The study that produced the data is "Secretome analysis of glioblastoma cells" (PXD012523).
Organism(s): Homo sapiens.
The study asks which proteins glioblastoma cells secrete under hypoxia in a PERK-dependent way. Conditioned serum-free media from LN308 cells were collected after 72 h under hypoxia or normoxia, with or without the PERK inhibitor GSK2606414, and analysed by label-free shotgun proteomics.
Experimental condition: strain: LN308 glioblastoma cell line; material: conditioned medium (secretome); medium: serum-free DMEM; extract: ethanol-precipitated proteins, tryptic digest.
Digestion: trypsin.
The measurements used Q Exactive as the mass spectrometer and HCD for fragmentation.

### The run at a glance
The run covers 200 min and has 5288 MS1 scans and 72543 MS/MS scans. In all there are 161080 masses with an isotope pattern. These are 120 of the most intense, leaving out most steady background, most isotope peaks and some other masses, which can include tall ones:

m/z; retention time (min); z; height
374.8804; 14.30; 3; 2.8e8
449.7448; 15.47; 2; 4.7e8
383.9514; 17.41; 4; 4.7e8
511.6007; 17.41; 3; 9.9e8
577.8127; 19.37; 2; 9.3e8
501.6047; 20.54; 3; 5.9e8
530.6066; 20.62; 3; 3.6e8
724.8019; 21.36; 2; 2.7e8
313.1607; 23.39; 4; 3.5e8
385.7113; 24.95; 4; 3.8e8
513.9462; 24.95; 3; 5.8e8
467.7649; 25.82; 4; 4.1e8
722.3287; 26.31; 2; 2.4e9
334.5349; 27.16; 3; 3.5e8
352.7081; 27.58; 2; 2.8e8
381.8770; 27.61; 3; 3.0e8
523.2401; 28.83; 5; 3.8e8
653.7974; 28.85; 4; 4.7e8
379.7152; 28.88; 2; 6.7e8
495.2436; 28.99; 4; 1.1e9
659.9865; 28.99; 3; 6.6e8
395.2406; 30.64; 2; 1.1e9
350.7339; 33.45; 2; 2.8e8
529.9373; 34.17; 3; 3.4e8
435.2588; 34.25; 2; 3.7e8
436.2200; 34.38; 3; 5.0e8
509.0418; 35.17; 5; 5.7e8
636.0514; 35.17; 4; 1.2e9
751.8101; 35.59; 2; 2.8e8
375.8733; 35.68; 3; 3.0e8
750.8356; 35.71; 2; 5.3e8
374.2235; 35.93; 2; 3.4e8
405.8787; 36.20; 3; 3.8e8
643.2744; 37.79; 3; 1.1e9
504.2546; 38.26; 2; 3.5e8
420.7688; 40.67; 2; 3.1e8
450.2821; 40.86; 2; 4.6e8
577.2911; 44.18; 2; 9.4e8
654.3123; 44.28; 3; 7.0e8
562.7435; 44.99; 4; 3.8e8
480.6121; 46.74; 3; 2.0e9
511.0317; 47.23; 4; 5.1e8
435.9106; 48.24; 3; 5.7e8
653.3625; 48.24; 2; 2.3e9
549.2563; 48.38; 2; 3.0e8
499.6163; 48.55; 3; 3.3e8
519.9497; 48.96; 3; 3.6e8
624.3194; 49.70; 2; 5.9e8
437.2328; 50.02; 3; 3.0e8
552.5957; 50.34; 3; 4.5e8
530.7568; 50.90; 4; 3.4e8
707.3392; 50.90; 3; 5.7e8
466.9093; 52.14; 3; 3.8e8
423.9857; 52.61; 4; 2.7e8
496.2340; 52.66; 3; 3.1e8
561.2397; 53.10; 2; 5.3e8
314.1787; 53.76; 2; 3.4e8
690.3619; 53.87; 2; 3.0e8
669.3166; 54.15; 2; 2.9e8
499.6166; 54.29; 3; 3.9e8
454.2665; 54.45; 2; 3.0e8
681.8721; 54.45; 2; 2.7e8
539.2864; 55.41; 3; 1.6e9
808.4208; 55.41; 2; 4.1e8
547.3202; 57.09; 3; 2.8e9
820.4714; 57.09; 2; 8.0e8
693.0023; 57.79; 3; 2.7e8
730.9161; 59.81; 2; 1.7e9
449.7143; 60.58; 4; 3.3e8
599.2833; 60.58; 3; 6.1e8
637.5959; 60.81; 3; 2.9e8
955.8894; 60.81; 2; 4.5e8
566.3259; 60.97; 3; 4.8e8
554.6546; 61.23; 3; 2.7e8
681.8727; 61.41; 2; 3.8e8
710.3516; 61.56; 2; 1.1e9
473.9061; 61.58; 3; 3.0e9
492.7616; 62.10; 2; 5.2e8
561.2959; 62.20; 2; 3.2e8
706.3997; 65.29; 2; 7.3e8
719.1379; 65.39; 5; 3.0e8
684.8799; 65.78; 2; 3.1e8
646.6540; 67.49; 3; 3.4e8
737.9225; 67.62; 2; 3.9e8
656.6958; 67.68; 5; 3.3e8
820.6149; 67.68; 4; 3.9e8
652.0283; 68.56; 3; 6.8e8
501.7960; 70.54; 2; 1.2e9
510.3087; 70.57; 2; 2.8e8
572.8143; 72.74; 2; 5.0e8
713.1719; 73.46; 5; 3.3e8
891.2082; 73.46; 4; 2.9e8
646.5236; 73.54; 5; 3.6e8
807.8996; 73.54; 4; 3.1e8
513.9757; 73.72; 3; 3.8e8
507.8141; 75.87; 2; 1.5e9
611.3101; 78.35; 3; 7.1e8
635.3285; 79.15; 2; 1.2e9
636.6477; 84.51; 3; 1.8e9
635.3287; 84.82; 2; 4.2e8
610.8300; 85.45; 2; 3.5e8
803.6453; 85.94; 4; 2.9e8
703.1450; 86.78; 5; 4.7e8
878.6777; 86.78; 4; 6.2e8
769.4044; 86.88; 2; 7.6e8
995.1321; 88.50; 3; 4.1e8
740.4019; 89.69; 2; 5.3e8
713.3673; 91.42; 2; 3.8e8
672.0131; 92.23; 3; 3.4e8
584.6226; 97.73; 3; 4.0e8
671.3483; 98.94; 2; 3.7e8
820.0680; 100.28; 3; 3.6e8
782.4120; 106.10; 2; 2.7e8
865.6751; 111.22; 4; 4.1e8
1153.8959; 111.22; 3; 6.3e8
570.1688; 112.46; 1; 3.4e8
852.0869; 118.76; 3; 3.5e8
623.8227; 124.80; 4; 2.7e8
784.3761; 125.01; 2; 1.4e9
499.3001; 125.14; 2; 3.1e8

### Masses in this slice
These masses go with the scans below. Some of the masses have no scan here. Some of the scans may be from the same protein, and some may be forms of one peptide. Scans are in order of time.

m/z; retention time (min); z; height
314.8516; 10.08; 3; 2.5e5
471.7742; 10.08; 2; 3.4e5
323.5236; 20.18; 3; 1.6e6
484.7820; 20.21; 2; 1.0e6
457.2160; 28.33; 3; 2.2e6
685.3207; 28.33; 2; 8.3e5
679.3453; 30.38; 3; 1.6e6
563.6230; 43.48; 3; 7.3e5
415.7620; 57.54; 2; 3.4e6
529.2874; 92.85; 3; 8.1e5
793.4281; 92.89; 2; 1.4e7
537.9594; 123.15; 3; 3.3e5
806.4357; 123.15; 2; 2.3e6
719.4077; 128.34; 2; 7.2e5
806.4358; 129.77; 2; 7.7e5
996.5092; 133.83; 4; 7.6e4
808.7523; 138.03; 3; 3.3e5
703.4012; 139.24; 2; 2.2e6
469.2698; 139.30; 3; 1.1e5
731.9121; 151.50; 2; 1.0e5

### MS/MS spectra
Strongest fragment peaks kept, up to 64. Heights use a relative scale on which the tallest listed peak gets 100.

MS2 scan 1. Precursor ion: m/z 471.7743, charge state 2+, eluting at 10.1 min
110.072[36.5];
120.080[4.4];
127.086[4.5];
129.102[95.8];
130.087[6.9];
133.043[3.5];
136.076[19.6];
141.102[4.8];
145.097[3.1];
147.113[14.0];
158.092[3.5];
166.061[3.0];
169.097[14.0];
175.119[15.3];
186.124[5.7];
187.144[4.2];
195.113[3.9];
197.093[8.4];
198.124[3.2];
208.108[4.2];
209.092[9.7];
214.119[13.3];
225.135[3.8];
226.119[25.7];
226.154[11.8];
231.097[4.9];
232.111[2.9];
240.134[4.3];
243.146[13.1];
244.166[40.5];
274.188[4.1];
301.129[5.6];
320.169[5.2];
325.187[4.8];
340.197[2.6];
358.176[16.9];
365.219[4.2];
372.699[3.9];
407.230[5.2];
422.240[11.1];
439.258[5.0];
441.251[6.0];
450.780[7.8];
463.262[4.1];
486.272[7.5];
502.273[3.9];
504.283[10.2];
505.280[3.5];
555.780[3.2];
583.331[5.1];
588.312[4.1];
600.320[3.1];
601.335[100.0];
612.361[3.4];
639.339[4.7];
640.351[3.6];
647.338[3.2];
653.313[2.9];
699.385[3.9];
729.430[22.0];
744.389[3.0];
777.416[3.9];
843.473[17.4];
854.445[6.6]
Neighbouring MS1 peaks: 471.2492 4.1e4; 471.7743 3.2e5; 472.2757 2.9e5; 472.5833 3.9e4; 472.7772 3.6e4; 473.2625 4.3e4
Ion assignments: 147.113 [y1 +K], 244.166 [y2 +P], 407.230 [y3 +Y], 504.283 [y4 +P], 601.335 [y5 +P], 729.430 [y6 +K], 365.219 [y6 2+], 843.473 [y7 +N], 422.240 [y7 2+], 214.119 [b2 +VN], 699.385 [b6], 129.102 [y1-H2O], 130.087 [y1-NH3], 226.154 [y2-H2O], 486.272 [y4-H2O], 197.093 [b2-NH3], 325.187 [b3-NH3], 186.124 [a2], 463.262 [p-NH3 2+], 195.113 [int(PP)], 243.146 [int(NK)], 340.197 [int(NKP)], 358.176 [int(PPY)], 136.076 [imm Y]
Top hit: VNKPPYPK (prob. 99%)
Protein: Plastin-2 (LCP1, P13796) (or a close relative)

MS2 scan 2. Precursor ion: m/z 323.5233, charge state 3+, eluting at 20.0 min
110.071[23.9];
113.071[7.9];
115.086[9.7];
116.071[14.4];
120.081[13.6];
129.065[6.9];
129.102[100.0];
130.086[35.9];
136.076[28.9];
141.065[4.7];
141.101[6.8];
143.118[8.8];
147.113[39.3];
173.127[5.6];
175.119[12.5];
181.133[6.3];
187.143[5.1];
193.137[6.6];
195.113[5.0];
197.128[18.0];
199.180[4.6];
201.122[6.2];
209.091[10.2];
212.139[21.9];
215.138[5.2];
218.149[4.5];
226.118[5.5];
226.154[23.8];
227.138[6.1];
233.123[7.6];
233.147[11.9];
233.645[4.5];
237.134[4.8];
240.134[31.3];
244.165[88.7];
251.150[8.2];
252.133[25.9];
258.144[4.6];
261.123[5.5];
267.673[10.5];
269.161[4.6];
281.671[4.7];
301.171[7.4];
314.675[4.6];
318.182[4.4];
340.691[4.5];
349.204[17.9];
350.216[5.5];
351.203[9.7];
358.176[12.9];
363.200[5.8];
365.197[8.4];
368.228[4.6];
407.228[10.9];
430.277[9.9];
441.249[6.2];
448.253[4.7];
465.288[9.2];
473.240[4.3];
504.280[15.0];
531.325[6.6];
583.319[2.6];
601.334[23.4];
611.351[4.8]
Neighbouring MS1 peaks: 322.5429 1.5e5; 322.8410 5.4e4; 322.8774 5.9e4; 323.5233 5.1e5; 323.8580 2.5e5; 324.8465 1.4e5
Against scan 1, the neutral mass is about 26.01 Da heavier. The peaks in common include that scan's y1, y2, y3, y4 and y5. Moved by the same mass: scan 1's b2 to 240.134.
Ion assignments: 147.113 [y1 +K], 244.165 [y2 +P], 407.228 [y3 +Y], 504.280 [y4 +P], 601.334 [y5 +P], 301.171 [y5 2+], 240.134 [b2 +(+26.02)-VN], 368.228 [b3 +K], 233.147 [b4 2+ +P], 281.671 [b5 2+ +P], 363.200 [b6 2+ +Y], 129.102 [y1-H2O], 130.086 [y1-NH3], 226.154 [y2-H2O], 227.138 [y2-NH3], 350.216 [b3-H2O], 351.203 [b3-NH3], 448.253 [b4-NH3], 212.139 [a2], 195.113 [int(PP)], 261.123 [int(PY)], 358.176 [int(PPY)], 136.076 [imm Y]
Top hit: (+26.02)-VNKPPYPK (prob. 85%)
Protein: Plastin-2 (LCP1, P13796) (or a close relative)

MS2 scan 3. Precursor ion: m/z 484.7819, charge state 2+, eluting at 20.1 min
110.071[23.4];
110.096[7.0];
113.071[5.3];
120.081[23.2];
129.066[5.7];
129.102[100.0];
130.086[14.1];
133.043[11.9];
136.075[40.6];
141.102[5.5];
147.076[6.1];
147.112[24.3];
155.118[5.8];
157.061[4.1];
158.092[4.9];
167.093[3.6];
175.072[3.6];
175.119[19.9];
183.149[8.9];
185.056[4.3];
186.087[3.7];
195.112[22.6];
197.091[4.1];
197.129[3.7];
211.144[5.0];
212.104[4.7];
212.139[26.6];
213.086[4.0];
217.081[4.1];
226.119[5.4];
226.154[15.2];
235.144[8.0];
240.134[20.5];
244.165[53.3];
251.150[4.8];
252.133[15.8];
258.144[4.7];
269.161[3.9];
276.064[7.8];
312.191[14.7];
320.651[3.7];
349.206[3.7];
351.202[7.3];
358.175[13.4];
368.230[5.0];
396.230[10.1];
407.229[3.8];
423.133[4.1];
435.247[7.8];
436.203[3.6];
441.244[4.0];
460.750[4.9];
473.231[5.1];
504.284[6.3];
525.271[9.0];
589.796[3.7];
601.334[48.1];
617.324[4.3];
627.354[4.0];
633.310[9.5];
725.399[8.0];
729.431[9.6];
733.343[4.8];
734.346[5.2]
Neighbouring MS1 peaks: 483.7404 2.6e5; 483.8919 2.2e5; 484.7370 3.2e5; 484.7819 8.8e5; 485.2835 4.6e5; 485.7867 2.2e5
Same neutral mass as scan 2, at another charge and at about the same time. Shared peaks include that scan's b2, b3, y1, y2, y3, y4 and y5.
Ion assignments: 147.112 [y1 +K], 244.165 [y2 +P], 407.229 [y3 +Y], 504.284 [y4 +P], 601.334 [y5 +P], 729.431 [y6 +K], 240.134 [b2 +(+26.02)-VN], 368.230 [b3 +K], 725.399 [b6 +PPY], 129.102 [y1-H2O], 130.086 [y1-NH3], 226.154 [y2-H2O], 351.202 [b3-NH3], 212.139 [a2], 358.175 [int(PPY)], 136.075 [imm Y]
Top hit: (+26.02)-VNKPPYPK (prob. 75%)
Protein: Plastin-2 (LCP1, P13796) (or a close relative), if the peptide is right

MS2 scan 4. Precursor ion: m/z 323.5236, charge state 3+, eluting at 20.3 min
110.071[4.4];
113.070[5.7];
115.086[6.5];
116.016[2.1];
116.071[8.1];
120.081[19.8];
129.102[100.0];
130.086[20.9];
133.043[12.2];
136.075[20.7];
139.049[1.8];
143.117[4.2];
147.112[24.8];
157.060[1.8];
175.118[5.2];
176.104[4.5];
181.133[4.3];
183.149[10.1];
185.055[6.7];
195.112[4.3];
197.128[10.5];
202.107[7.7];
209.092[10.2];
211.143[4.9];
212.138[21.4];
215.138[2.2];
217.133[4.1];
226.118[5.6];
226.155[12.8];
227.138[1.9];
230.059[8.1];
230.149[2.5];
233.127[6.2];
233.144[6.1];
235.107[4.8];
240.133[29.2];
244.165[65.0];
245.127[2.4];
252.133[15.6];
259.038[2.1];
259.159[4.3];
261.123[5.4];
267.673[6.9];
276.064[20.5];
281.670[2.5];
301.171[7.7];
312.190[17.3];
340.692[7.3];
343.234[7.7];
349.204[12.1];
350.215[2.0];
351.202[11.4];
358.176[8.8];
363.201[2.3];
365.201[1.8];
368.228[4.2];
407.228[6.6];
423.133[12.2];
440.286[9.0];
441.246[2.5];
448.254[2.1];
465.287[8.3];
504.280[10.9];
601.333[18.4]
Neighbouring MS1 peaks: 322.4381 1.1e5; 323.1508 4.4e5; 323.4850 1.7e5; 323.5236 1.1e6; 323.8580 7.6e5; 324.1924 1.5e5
The same precursor as scan 2 and at about the same time. Recurring here: scan 2's b5 2+, b6 2+, y1, y2, y3, y4, y5 and y5 2+.
Ion assignments: 147.112 [y1 +K], 244.165 [y2 +P], 407.228 [y3 +Y], 504.280 [y4 +P], 601.333 [y5 +P], 301.171 [y5 2+], 240.133 [b2 +(+26.02)-VN], 368.228 [b3 +K], 233.144 [b4 2+ +P], 281.670 [b5 2+ +P], 363.201 [b6 2+ +Y], 129.102 [y1-H2O], 130.086 [y1-NH3], 226.155 [y2-H2O], 227.138 [y2-NH3], 350.215 [b3-H2O], 351.202 [b3-NH3], 176.104 [b3-NH3 2+], 448.254 [b4-NH3], 212.138 [a2], 358.176 [int(PPY)], 136.075 [imm Y]
Top hit: (+26.02)-VNKPPYPK (prob. 85%)
Protein: Plastin-2 (LCP1, P13796) (or a close relative)

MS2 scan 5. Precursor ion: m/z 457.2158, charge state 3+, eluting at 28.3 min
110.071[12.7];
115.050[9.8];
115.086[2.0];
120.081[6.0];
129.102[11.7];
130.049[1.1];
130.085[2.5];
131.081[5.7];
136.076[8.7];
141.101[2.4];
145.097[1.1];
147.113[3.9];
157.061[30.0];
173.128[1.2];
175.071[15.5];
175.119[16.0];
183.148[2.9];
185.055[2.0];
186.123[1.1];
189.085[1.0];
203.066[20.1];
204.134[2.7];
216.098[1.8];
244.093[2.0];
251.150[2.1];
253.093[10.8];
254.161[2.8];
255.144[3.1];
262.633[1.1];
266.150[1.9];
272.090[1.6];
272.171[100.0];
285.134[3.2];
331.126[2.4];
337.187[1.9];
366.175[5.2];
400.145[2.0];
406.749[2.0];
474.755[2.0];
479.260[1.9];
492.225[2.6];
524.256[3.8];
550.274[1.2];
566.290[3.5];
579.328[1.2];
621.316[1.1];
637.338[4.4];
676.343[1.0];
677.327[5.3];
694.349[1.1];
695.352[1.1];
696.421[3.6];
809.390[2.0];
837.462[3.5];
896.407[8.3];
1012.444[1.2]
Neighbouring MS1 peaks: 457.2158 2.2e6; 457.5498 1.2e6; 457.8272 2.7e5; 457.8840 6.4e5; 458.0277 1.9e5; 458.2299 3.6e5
Ion assignments: 175.119 [y1 +R], 272.171 [y2 +P], 524.256 [y4 +HD], 262.633 [y4 2+], 637.338 [y5 +L], 837.462 [y7 +SL], 203.066 [b2 +SD], 492.225 [b9 2+], 254.161 [y2-H2O], 255.144 [y2-NH3], 185.055 [b2-H2O], 272.090 [b3-H2O], 175.071 [a2], 216.098 [int(QS)], 244.093 [int(DQ)], 251.150 [int(LH)], 253.093 [int(HD)], 331.126 [int(SDQ)], 366.175 [int(LHD)], 479.260 [int(LLHD)], 110.071 [imm H]
Top hit: SDSDQSLLHDPR (prob. 99%)
Protein: Semaphorin-3G (SEMA3G, Q9NS98)

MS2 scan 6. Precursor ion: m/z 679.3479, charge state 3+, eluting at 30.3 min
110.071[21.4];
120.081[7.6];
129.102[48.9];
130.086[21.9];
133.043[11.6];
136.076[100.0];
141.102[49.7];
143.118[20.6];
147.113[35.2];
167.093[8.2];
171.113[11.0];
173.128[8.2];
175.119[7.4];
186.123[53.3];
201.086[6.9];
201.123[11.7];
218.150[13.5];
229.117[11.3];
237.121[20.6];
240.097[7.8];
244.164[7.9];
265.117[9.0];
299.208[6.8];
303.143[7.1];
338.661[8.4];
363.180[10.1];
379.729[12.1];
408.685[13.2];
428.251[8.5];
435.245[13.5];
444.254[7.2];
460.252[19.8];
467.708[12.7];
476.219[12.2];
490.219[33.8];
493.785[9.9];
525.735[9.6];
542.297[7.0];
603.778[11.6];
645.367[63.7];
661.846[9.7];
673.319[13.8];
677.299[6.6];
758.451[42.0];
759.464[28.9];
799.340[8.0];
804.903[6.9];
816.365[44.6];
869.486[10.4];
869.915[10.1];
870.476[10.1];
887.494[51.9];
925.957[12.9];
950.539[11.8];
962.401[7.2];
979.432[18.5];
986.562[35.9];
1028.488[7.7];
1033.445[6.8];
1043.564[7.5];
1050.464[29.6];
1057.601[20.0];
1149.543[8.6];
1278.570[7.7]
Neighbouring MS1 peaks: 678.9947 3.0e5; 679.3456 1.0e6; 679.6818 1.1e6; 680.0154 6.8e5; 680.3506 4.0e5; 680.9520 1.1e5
Ion assignments: 147.113 [y1 +K], 218.150 [y2 +A], 460.252 [y4 +NQ], 645.367 [y6 +GK], 758.451 [y7 +L], 379.729 [y7 2+], 887.494 [y8 +E], 444.254 [y8 2+], 986.562 [y9 +V], 493.785 [y9 2+], 1057.601 [y10 +A], 804.903 [y14 2+], 925.957 [y16 2+ +LE], 186.123 [b1 +(+57.02)-K], 299.208 [b2 +L], 428.251 [b3 +E], 542.297 [b4 +N], 816.365 [b6 +C(+57.02)N], 408.685 [b6 2+], 979.432 [b7 +Y], 490.219 [b7 2+], 1050.464 [b8 +A], 525.735 [b8 2+], 1149.543 [b9 +V], 1278.570 [b10 +E], 129.102 [y1-H2O], 130.086 [y1-NH3], 201.123 [y2-NH3], 869.486 [y8-H2O], 870.476 [y8-NH3], 435.245 [y8-H2O 2+], 141.102 [b2-H2O 2+], 799.340 [b6-NH3], 962.401 [b7-NH3], 1033.445 [b8-NH3], 143.118 [int(AV-CO)], 171.113 [int(AV)], 229.117 [int(VE)], 133.043 [imm C(cam)], 136.076 [imm Y]
Top hit: (+57.02)-KLENC(+57.02)NYAVELGKNQAK (prob. 75%); or K(+57.02)LENC(+57.02)NYAVELGKNQAK (prob. 15%)
Same sequence; the site is what is uncertain.
Protein: Plastin-2 (LCP1, P13796)

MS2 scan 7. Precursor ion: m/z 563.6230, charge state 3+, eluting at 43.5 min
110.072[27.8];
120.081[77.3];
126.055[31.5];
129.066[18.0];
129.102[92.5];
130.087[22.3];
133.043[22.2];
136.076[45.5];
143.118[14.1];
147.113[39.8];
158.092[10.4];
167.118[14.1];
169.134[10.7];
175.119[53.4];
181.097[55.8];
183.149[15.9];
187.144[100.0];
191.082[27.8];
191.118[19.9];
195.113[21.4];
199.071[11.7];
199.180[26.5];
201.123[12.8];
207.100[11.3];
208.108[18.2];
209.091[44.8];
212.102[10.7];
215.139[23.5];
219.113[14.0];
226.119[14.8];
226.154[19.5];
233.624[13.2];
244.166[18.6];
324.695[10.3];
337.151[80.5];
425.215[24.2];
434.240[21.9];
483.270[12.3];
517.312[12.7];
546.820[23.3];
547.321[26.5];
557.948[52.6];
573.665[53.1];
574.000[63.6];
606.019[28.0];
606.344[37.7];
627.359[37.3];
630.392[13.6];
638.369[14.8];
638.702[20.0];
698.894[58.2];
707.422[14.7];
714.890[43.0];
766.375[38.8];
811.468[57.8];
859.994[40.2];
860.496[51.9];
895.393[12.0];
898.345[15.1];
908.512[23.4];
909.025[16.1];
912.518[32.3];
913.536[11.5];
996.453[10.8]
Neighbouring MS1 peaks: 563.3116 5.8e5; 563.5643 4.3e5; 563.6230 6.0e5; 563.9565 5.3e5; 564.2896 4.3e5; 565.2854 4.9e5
Ion assignments: no assignments
Top hit: unassigned

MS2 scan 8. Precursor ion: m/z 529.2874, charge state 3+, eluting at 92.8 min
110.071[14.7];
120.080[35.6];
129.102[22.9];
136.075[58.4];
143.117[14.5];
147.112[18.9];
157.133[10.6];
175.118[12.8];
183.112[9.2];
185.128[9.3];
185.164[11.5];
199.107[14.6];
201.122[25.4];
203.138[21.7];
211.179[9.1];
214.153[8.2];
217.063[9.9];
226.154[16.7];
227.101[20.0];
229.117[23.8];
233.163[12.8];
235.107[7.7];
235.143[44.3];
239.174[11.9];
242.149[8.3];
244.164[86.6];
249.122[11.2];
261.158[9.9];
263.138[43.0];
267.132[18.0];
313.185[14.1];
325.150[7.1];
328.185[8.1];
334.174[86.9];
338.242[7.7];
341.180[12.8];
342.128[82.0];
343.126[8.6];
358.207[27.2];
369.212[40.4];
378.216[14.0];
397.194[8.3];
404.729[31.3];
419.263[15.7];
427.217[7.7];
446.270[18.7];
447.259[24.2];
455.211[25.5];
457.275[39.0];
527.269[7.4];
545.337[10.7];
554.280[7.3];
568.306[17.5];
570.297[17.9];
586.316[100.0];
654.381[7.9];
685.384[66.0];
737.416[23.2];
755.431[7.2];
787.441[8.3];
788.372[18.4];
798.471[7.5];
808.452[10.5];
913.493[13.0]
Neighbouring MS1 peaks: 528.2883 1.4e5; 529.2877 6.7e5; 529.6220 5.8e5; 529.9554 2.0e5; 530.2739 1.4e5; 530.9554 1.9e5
Ion assignments: 147.112 [y1 +K], 244.164 [y2 +P], 358.207 [y3 +N], 457.275 [y4 +V], 586.316 [y5 +E], 685.384 [y6 +V], 798.471 [y7 +L], 913.493 [y8 +D], 570.297 [y10 2+ +PE], 263.138 [b2 +VY], 334.174 [b3 +A], 447.259 [b4 +L], 788.372 [b7 +PED], 129.102 [y1-H2O], 226.154 [y2-H2O], 341.180 [y3-NH3], 568.306 [y5-H2O], 235.143 [a2], 419.263 [a4], 157.133 [int(AL-CO)], 185.128 [int(AL)], 199.107 [int(PE-CO)], 201.122 [int(DL-CO)], 227.101 [int(PE)], 229.117 [int(DL)], 235.107 [int(YA)], 328.185 [int(DLV)], 342.128 [int(PED)], 455.211 [int(LPED)], 554.280 [int(PEDLV)], 136.075 [imm Y]
Top hit: VYALPEDLVEVNPK (prob. 99%)
Protein: Plastin-2 (LCP1, P13796)

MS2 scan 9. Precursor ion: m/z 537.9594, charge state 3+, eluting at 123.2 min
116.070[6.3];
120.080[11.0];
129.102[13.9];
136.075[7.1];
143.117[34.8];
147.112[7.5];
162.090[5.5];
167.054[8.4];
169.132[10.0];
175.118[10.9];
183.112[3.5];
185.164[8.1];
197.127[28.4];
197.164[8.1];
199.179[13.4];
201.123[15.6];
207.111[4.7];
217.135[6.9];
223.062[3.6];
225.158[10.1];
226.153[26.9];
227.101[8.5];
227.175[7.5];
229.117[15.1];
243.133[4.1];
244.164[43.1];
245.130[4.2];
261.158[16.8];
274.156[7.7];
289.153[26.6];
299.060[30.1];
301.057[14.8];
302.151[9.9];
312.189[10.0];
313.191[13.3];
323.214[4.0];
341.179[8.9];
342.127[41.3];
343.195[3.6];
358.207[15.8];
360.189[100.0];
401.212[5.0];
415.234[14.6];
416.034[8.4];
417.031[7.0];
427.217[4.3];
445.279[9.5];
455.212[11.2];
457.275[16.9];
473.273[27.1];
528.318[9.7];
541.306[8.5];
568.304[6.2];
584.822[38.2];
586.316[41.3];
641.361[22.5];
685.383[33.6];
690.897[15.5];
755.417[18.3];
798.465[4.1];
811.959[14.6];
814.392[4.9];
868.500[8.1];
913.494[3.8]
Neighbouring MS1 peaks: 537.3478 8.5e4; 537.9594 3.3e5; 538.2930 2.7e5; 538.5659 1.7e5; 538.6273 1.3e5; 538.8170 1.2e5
Against scan 8, this peptide measures about 26.02 Da heavier. Shared peaks include that scan's y1, y2, y3, y4, y5, y6, y7 and y8. Shifted by that mass: that scan's b2 to 289.153, b3 to 360.189, b4 to 473.273, b7 to 814.392.
Ion assignments: 147.112 [y1 +K], 244.164 [y2 +P], 358.207 [y3 +N], 457.275 [y4 +V], 586.316 [y5 +E], 685.383 [y6 +V], 343.195 [y6 2+], 798.465 [y7 +L], 913.494 [y8 +D], 289.153 [b2 +(+26.02)-VY], 360.189 [b3 +A], 473.273 [b4 +L], 814.392 [b7 +PED], 129.102 [y1-H2O], 226.153 [y2-H2O], 341.179 [y3-NH3], 568.304 [y5-H2O], 261.158 [a2], 445.279 [a4], 342.127 [int(PED)], 455.212 [int(LPED)], 136.075 [imm Y]
Top hit: (+26.02)-VYALPEDLVEVNPK (prob. 90%)
Protein: Plastin-2 (LCP1, P13796)

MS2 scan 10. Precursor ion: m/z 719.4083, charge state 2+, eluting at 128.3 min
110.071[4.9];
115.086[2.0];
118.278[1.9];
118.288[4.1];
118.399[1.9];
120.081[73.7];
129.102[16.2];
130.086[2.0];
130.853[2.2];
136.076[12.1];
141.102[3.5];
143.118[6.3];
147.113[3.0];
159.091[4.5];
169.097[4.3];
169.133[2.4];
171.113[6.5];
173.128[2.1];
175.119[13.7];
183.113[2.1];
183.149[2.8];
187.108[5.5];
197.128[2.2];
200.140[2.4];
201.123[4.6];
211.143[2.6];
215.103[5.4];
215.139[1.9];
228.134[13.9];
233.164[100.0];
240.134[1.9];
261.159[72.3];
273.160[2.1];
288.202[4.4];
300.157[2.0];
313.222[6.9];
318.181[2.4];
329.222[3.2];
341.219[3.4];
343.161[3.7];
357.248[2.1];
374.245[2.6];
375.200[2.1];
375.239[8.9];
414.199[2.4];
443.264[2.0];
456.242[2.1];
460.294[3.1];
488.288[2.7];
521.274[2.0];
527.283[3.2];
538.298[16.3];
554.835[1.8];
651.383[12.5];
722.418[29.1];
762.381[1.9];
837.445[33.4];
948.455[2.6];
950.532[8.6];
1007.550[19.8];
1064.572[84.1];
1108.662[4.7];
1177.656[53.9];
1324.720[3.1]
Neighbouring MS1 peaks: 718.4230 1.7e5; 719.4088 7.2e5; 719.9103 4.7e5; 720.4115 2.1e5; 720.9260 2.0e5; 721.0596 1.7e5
Ion assignments: 175.119 [y1 +R], 288.202 [y2 +L], 375.239 [y3 +S], 538.298 [y4 +Y], 651.383 [y5 +L], 722.418 [y6 +A], 837.445 [y7 +D], 950.532 [y8 +L], 1007.550 [y9 +G], 1064.572 [y10 +G], 1177.656 [y11 +L], 1324.720 [y12 +F], 261.159 [b2 +LF], 374.245 [b3 +L], 488.288 [b5 +GG], 521.274 [y4-NH3], 233.164 [a2], 460.294 [a5], 143.118 [int(LG-CO)], 171.113 [int(LG)], 173.128 [int(SL-CO)], 183.113 [int(SL-H2O)], 201.123 [int(SL)], 228.134 [int(LGG)], 300.157 [int(LDA)], 318.181 [int(FLG)], 341.219 [int(LGGL)], 343.161 [int(GGLD)], 375.200 [int(FLGG)], 120.081 [imm F], 136.076 [imm Y]
Top hit: LFLGGLDALYSLR (prob. 99%)
Protein: Semaphorin-3G (SEMA3G, Q9NS98)

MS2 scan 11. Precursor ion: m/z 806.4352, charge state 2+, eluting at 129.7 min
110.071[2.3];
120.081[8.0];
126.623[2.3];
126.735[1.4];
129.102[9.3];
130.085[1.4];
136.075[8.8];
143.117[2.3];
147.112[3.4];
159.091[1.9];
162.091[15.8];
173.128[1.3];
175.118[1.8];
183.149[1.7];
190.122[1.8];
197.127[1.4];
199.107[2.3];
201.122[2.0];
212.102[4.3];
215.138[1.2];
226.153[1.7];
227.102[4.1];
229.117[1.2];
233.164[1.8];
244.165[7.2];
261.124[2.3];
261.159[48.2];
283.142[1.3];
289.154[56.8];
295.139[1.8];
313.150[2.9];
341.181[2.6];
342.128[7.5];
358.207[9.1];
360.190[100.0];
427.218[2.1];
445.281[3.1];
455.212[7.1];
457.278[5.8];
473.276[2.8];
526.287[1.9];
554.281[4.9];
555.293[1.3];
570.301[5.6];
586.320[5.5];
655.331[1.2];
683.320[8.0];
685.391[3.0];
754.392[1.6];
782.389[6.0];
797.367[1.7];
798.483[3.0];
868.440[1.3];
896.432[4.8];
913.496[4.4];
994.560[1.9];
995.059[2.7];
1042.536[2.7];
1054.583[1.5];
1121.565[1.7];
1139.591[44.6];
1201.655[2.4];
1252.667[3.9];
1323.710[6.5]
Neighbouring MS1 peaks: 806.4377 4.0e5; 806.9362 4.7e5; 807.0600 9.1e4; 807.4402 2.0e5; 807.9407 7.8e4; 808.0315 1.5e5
Same neutral mass as scan 9, at another charge, but 6 min later. The peaks in common include scan 9's b4, y1, y2, y3, y4, y5, y6 and y8.
Ion assignments: 147.112 [y1 +K], 244.165 [y2 +P], 358.207 [y3 +N], 457.278 [y4 +V], 586.320 [y5 +E], 685.391 [y6 +V], 913.496 [y8 +DL], 1042.536 [y9 +E], 1139.591 [y10 +P], 570.301 [y10 2+], 1252.667 [y11 +L], 1323.710 [y12 +A], 289.154 [b2 +(+26.02)-VY], 360.190 [b3 +A], 473.276 [b4 +L], 129.102 [y1-H2O], 130.085 [y1-NH3], 226.153 [y2-H2O], 341.181 [y3-NH3], 261.159 [a2], 445.281 [a4], 199.107 [int(PE-CO)], 201.122 [int(DL-CO)], 212.102 [int(NP)], 227.102 [int(PE)], 229.117 [int(DL)], 342.128 [int(PED)], 455.212 [int(LPED)], 554.281 [int(PEDLV)], 683.320 [int(PEDLVE)], 136.075 [imm Y]
Top hit: (+26.02)-VYALPEDLVEVNPK (prob. 80%)
Protein: Plastin-2 (LCP1, P13796), if the peptide is right

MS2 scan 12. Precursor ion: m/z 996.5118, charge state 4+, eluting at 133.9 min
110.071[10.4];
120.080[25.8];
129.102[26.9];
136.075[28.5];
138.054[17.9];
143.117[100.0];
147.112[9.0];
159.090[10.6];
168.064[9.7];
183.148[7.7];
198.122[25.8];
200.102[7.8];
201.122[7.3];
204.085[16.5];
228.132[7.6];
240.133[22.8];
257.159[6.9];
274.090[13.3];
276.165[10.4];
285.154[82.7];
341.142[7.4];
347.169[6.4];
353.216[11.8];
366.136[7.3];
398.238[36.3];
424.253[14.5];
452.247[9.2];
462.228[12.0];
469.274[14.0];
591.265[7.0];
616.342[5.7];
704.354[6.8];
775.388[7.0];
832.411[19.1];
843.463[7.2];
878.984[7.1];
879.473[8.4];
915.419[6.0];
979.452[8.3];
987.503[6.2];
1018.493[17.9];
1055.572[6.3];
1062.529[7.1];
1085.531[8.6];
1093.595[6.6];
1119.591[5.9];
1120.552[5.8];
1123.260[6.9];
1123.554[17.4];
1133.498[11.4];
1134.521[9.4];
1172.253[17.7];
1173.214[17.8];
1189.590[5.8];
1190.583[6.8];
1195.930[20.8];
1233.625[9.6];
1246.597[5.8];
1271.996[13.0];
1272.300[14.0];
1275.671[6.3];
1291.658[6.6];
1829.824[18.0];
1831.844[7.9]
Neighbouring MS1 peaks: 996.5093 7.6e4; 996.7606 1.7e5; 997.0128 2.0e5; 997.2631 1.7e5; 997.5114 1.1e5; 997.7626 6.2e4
Ion assignments: 276.165 [y2 +TR], 462.228 [y4 +GE], 591.265 [y5 +E], 704.354 [y6 +L], 775.388 [y7 +A], 832.411 [y8 +G], 1018.493 [y9 +W], 1246.597 [y11 +ID], 1829.824 [y16], 915.419 [y16 2+], 979.452 [y17 2+ +K], 1085.531 [y28 3+], 1172.253 [y30 3+ +FI], 1195.930 [y31 3+ +A], 1233.625 [y32 3+ +L], 285.154 [b2 +(+57.02)-LN], 398.238 [b3 +L], 469.274 [b4 +A], 616.342 [b5 +F], 452.247 [b4-NH3], 879.473 [b15-H2O 2+], 143.117 [a1], 257.159 [a2], 228.132 [int(NL)], 341.142 [int(PEN)], 110.071 [imm H], 120.080 [imm F], 136.075 [imm Y], 159.090 [imm W]
Top hit: (+57.02)-LNLAFIANLFNRYPALHKPENQDIDWGALEGETR (prob. 40%)
Protein: Plastin-2 (LCP1, P13796), if the peptide is right

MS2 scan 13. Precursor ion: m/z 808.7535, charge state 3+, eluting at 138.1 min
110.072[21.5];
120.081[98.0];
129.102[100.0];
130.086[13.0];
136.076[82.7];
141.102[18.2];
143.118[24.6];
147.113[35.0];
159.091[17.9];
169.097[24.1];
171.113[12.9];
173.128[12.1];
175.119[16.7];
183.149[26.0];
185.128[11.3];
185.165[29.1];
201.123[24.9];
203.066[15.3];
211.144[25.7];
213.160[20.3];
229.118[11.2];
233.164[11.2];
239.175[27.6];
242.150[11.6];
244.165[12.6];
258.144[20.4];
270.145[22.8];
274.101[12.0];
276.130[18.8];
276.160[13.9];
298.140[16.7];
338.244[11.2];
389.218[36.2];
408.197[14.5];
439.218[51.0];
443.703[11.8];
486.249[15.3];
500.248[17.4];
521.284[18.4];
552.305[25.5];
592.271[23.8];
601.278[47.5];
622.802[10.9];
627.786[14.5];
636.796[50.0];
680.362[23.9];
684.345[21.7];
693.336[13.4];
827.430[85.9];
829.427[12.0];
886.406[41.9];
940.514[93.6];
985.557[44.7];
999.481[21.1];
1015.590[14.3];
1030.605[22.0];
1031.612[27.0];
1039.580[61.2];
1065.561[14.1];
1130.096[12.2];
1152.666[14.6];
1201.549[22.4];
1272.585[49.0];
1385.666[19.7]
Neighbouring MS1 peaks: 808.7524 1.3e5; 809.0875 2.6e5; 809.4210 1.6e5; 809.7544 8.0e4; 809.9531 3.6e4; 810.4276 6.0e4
Ion assignments: 147.113 [y1 +K], 439.218 [y3 +YE], 552.305 [y4 +L], 680.362 [y5 +Q], 827.430 [y6 +F], 940.514 [y7 +I], 1039.580 [y8 +V], 1152.666 [y9 +L], 408.197 [b3 +VNH(+57.02)], 521.284 [b4 +L], 684.345 [b5 +Y], 886.406 [b7 +SD], 443.703 [b7 2+], 999.481 [b8 +L], 500.248 [b8 2+], 1201.549 [b10 +SD], 601.278 [b10 2+], 1272.585 [b11 +A], 636.796 [b11 2+], 1385.666 [b12 +L], 693.336 [b12 2+], 129.102 [y1-H2O], 130.086 [y1-NH3], 258.144 [y2-H2O], 592.271 [b10-H2O 2+], 627.786 [b11-H2O 2+], 173.128 [int(LS-CO)], 185.128 [int(AL)], 185.165 [int(LV-CO)], 201.123 [int(LS)], 203.066 [int(SD)], 213.160 [int(LV)], 229.118 [int(DL)], 242.150 [int(QL)], 274.101 [int(SDA)], 389.218 [int(IFQ)], 110.072 [imm H], 120.081 [imm F], 136.076 [imm Y]
Top hit: VNH(+57.02)LYSDLSDALVIFQLYEK (prob. 65%)
Protein: Plastin-2 (LCP1, P13796), if the peptide is right

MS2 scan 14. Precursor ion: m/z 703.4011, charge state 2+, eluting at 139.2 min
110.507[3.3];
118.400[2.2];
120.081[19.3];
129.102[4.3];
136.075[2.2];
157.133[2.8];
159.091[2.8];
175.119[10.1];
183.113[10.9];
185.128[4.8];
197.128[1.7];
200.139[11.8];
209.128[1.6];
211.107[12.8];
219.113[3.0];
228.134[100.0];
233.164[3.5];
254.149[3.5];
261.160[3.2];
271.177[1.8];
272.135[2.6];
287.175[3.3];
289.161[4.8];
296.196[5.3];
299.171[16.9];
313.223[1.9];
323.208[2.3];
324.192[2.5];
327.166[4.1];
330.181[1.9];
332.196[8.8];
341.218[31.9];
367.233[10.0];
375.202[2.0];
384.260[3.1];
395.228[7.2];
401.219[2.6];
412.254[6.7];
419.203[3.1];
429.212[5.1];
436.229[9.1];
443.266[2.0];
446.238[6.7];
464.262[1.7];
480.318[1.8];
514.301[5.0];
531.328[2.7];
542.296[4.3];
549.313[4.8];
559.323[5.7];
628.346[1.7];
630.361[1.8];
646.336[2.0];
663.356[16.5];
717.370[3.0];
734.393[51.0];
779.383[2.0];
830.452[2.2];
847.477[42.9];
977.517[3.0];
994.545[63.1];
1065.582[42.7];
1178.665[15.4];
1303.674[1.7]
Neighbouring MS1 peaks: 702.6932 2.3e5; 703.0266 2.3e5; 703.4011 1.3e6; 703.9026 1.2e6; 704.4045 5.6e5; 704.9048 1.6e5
Ion assignments: 175.119 [y1 +R], 289.161 [y2 +N], 436.229 [y3 +F], 549.313 [y4 +L], 663.356 [y5 +N], 734.393 [y6 +A], 847.477 [y7 +I], 994.545 [y8 +F], 1065.582 [y9 +A], 1178.665 [y10 +L], 228.134 [b2 +LN], 341.218 [b3 +L], 412.254 [b4 +A], 559.323 [b5 +F], 272.135 [y2-NH3], 419.203 [y3-NH3], 717.370 [y6-NH3], 830.452 [y7-NH3], 977.517 [y8-NH3], 211.107 [b2-NH3], 323.208 [b3-H2O], 324.192 [b3-NH3], 395.228 [b4-NH3], 542.296 [b5-NH3], 200.139 [a2], 313.223 [a3], 384.260 [a4], 531.328 [a5], 157.133 [int(LA-CO)], 185.128 [int(LA)], 219.113 [int(AF)], 233.164 [int(FI-CO)], 261.160 [int(FI)], 299.171 [int(NLA)], 332.196 [int(LAF)], 375.202 [int(NLF)], 446.238 [int(NLAF)], 120.081 [imm F]
Top hit: LNLAFIANLFNR (prob. 99%)
Protein: Plastin-2 (LCP1, P13796)

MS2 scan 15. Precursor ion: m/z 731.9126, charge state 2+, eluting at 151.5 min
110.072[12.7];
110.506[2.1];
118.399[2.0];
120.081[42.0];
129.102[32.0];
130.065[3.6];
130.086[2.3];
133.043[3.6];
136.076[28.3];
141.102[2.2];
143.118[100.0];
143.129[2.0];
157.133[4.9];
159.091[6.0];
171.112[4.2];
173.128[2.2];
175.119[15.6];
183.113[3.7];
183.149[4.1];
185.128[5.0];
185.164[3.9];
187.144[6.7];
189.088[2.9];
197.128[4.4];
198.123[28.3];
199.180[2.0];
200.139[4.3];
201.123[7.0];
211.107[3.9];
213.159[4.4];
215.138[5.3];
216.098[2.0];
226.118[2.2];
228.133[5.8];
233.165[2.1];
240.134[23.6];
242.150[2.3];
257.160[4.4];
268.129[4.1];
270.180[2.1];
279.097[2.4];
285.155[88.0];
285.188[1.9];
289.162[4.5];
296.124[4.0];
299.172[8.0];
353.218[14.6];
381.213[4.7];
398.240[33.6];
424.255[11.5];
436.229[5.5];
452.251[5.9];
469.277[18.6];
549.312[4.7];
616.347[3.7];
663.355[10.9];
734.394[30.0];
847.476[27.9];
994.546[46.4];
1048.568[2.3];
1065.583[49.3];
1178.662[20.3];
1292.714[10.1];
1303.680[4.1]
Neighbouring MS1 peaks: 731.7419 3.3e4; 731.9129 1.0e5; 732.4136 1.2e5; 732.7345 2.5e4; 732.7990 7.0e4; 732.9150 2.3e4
Compared with scan 14, this peptide measures about 57.02 Da heavier. The peaks in common include scan 14's y3, y4, y5, y6, y7, y8, y9 and y10. Moved by the same mass: scan 14's b2 to 285.155, b3 to 398.240, b4 to 469.277, b5 to 616.347.
Ion assignments: 175.119 [y1 +R], 289.162 [y2 +N], 436.229 [y3 +F], 549.312 [y4 +L], 663.355 [y5 +N], 734.394 [y6 +A], 847.476 [y7 +I], 994.546 [y8 +F], 1065.583 [y9 +A], 1178.662 [y10 +L], 1292.714 [y11 +N], 171.112 [b1 +(+57.02)-L], 285.155 [b2 +N], 398.240 [b3 +L], 469.277 [b4 +A], 616.347 [b5 +F], 268.129 [b2-NH3], 381.213 [b3-NH3], 452.251 [b4-NH3], 143.118 [a1], 257.160 [a2], 157.133 [int(LA-CO)], 185.128 [int(LA)], 200.139 [int(NL-CO)], 228.133 [int(NL)], 299.172 [int(NLA)], 120.081 [imm F]
Top hit: (+57.02)-LNLAFIANLFNR (prob. 70%)
Protein: Plastin-2 (LCP1, P13796), if the peptide is right

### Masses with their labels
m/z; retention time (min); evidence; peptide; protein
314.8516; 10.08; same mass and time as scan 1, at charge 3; VNKPPYPK; LCP1 (or a close relative)
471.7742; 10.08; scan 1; VNKPPYPK; LCP1 (or a close relative)
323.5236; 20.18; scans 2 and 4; (+26.02)-VNKPPYPK; LCP1 (or a close relative)
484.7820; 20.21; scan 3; (+26.02)-VNKPPYPK (uncertain); LCP1 (or a close relative), if the peptide is right
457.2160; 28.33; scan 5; SDSDQSLLHDPR; SEMA3G
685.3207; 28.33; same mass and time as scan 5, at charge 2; SDSDQSLLHDPR; SEMA3G
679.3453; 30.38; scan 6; (+57.02)-KLENC(+57.02)NYAVELGKNQAK (site uncertain); LCP1
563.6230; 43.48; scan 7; unknown; -
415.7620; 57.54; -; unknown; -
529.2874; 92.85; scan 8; VYALPEDLVEVNPK; LCP1
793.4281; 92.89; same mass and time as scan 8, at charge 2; VYALPEDLVEVNPK; LCP1
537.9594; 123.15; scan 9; (+26.02)-VYALPEDLVEVNPK; LCP1
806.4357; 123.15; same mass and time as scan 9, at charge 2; (+26.02)-VYALPEDLVEVNPK; LCP1
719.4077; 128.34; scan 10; LFLGGLDALYSLR; SEMA3G
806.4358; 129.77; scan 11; (+26.02)-VYALPEDLVEVNPK (uncertain); LCP1, if the peptide is right
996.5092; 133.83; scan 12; (+57.02)-LNLAFIANLFNRYPALHKPENQDIDWGALEGETR (only a guess); LCP1, if the peptide is right
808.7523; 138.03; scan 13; VNH(+57.02)LYSDLSDALVIFQLYEK (uncertain); LCP1, if the peptide is right
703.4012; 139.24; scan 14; LNLAFIANLFNR; LCP1
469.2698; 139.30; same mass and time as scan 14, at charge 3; LNLAFIANLFNR; LCP1
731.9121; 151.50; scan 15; (+57.02)-LNLAFIANLFNR (uncertain); LCP1, if the peptide is right

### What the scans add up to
- Scans 1, 2, 4, 6, 8, 9 and 14: 4 peptides of Plastin-2 (LCP1, P13796). These scans cover residues 362-373, 442-449, 456-472 and 597-610 of its 627 residues. 1 of the peptides could also come from a close relative. Scans 3, 11, 12, 13 and 15 may belong here too.
- Scans 5 and 10: 2 peptides of Semaphorin-3G (SEMA3G, Q9NS98). These scans cover residues 70-82 and 214-225 of its 782 residues.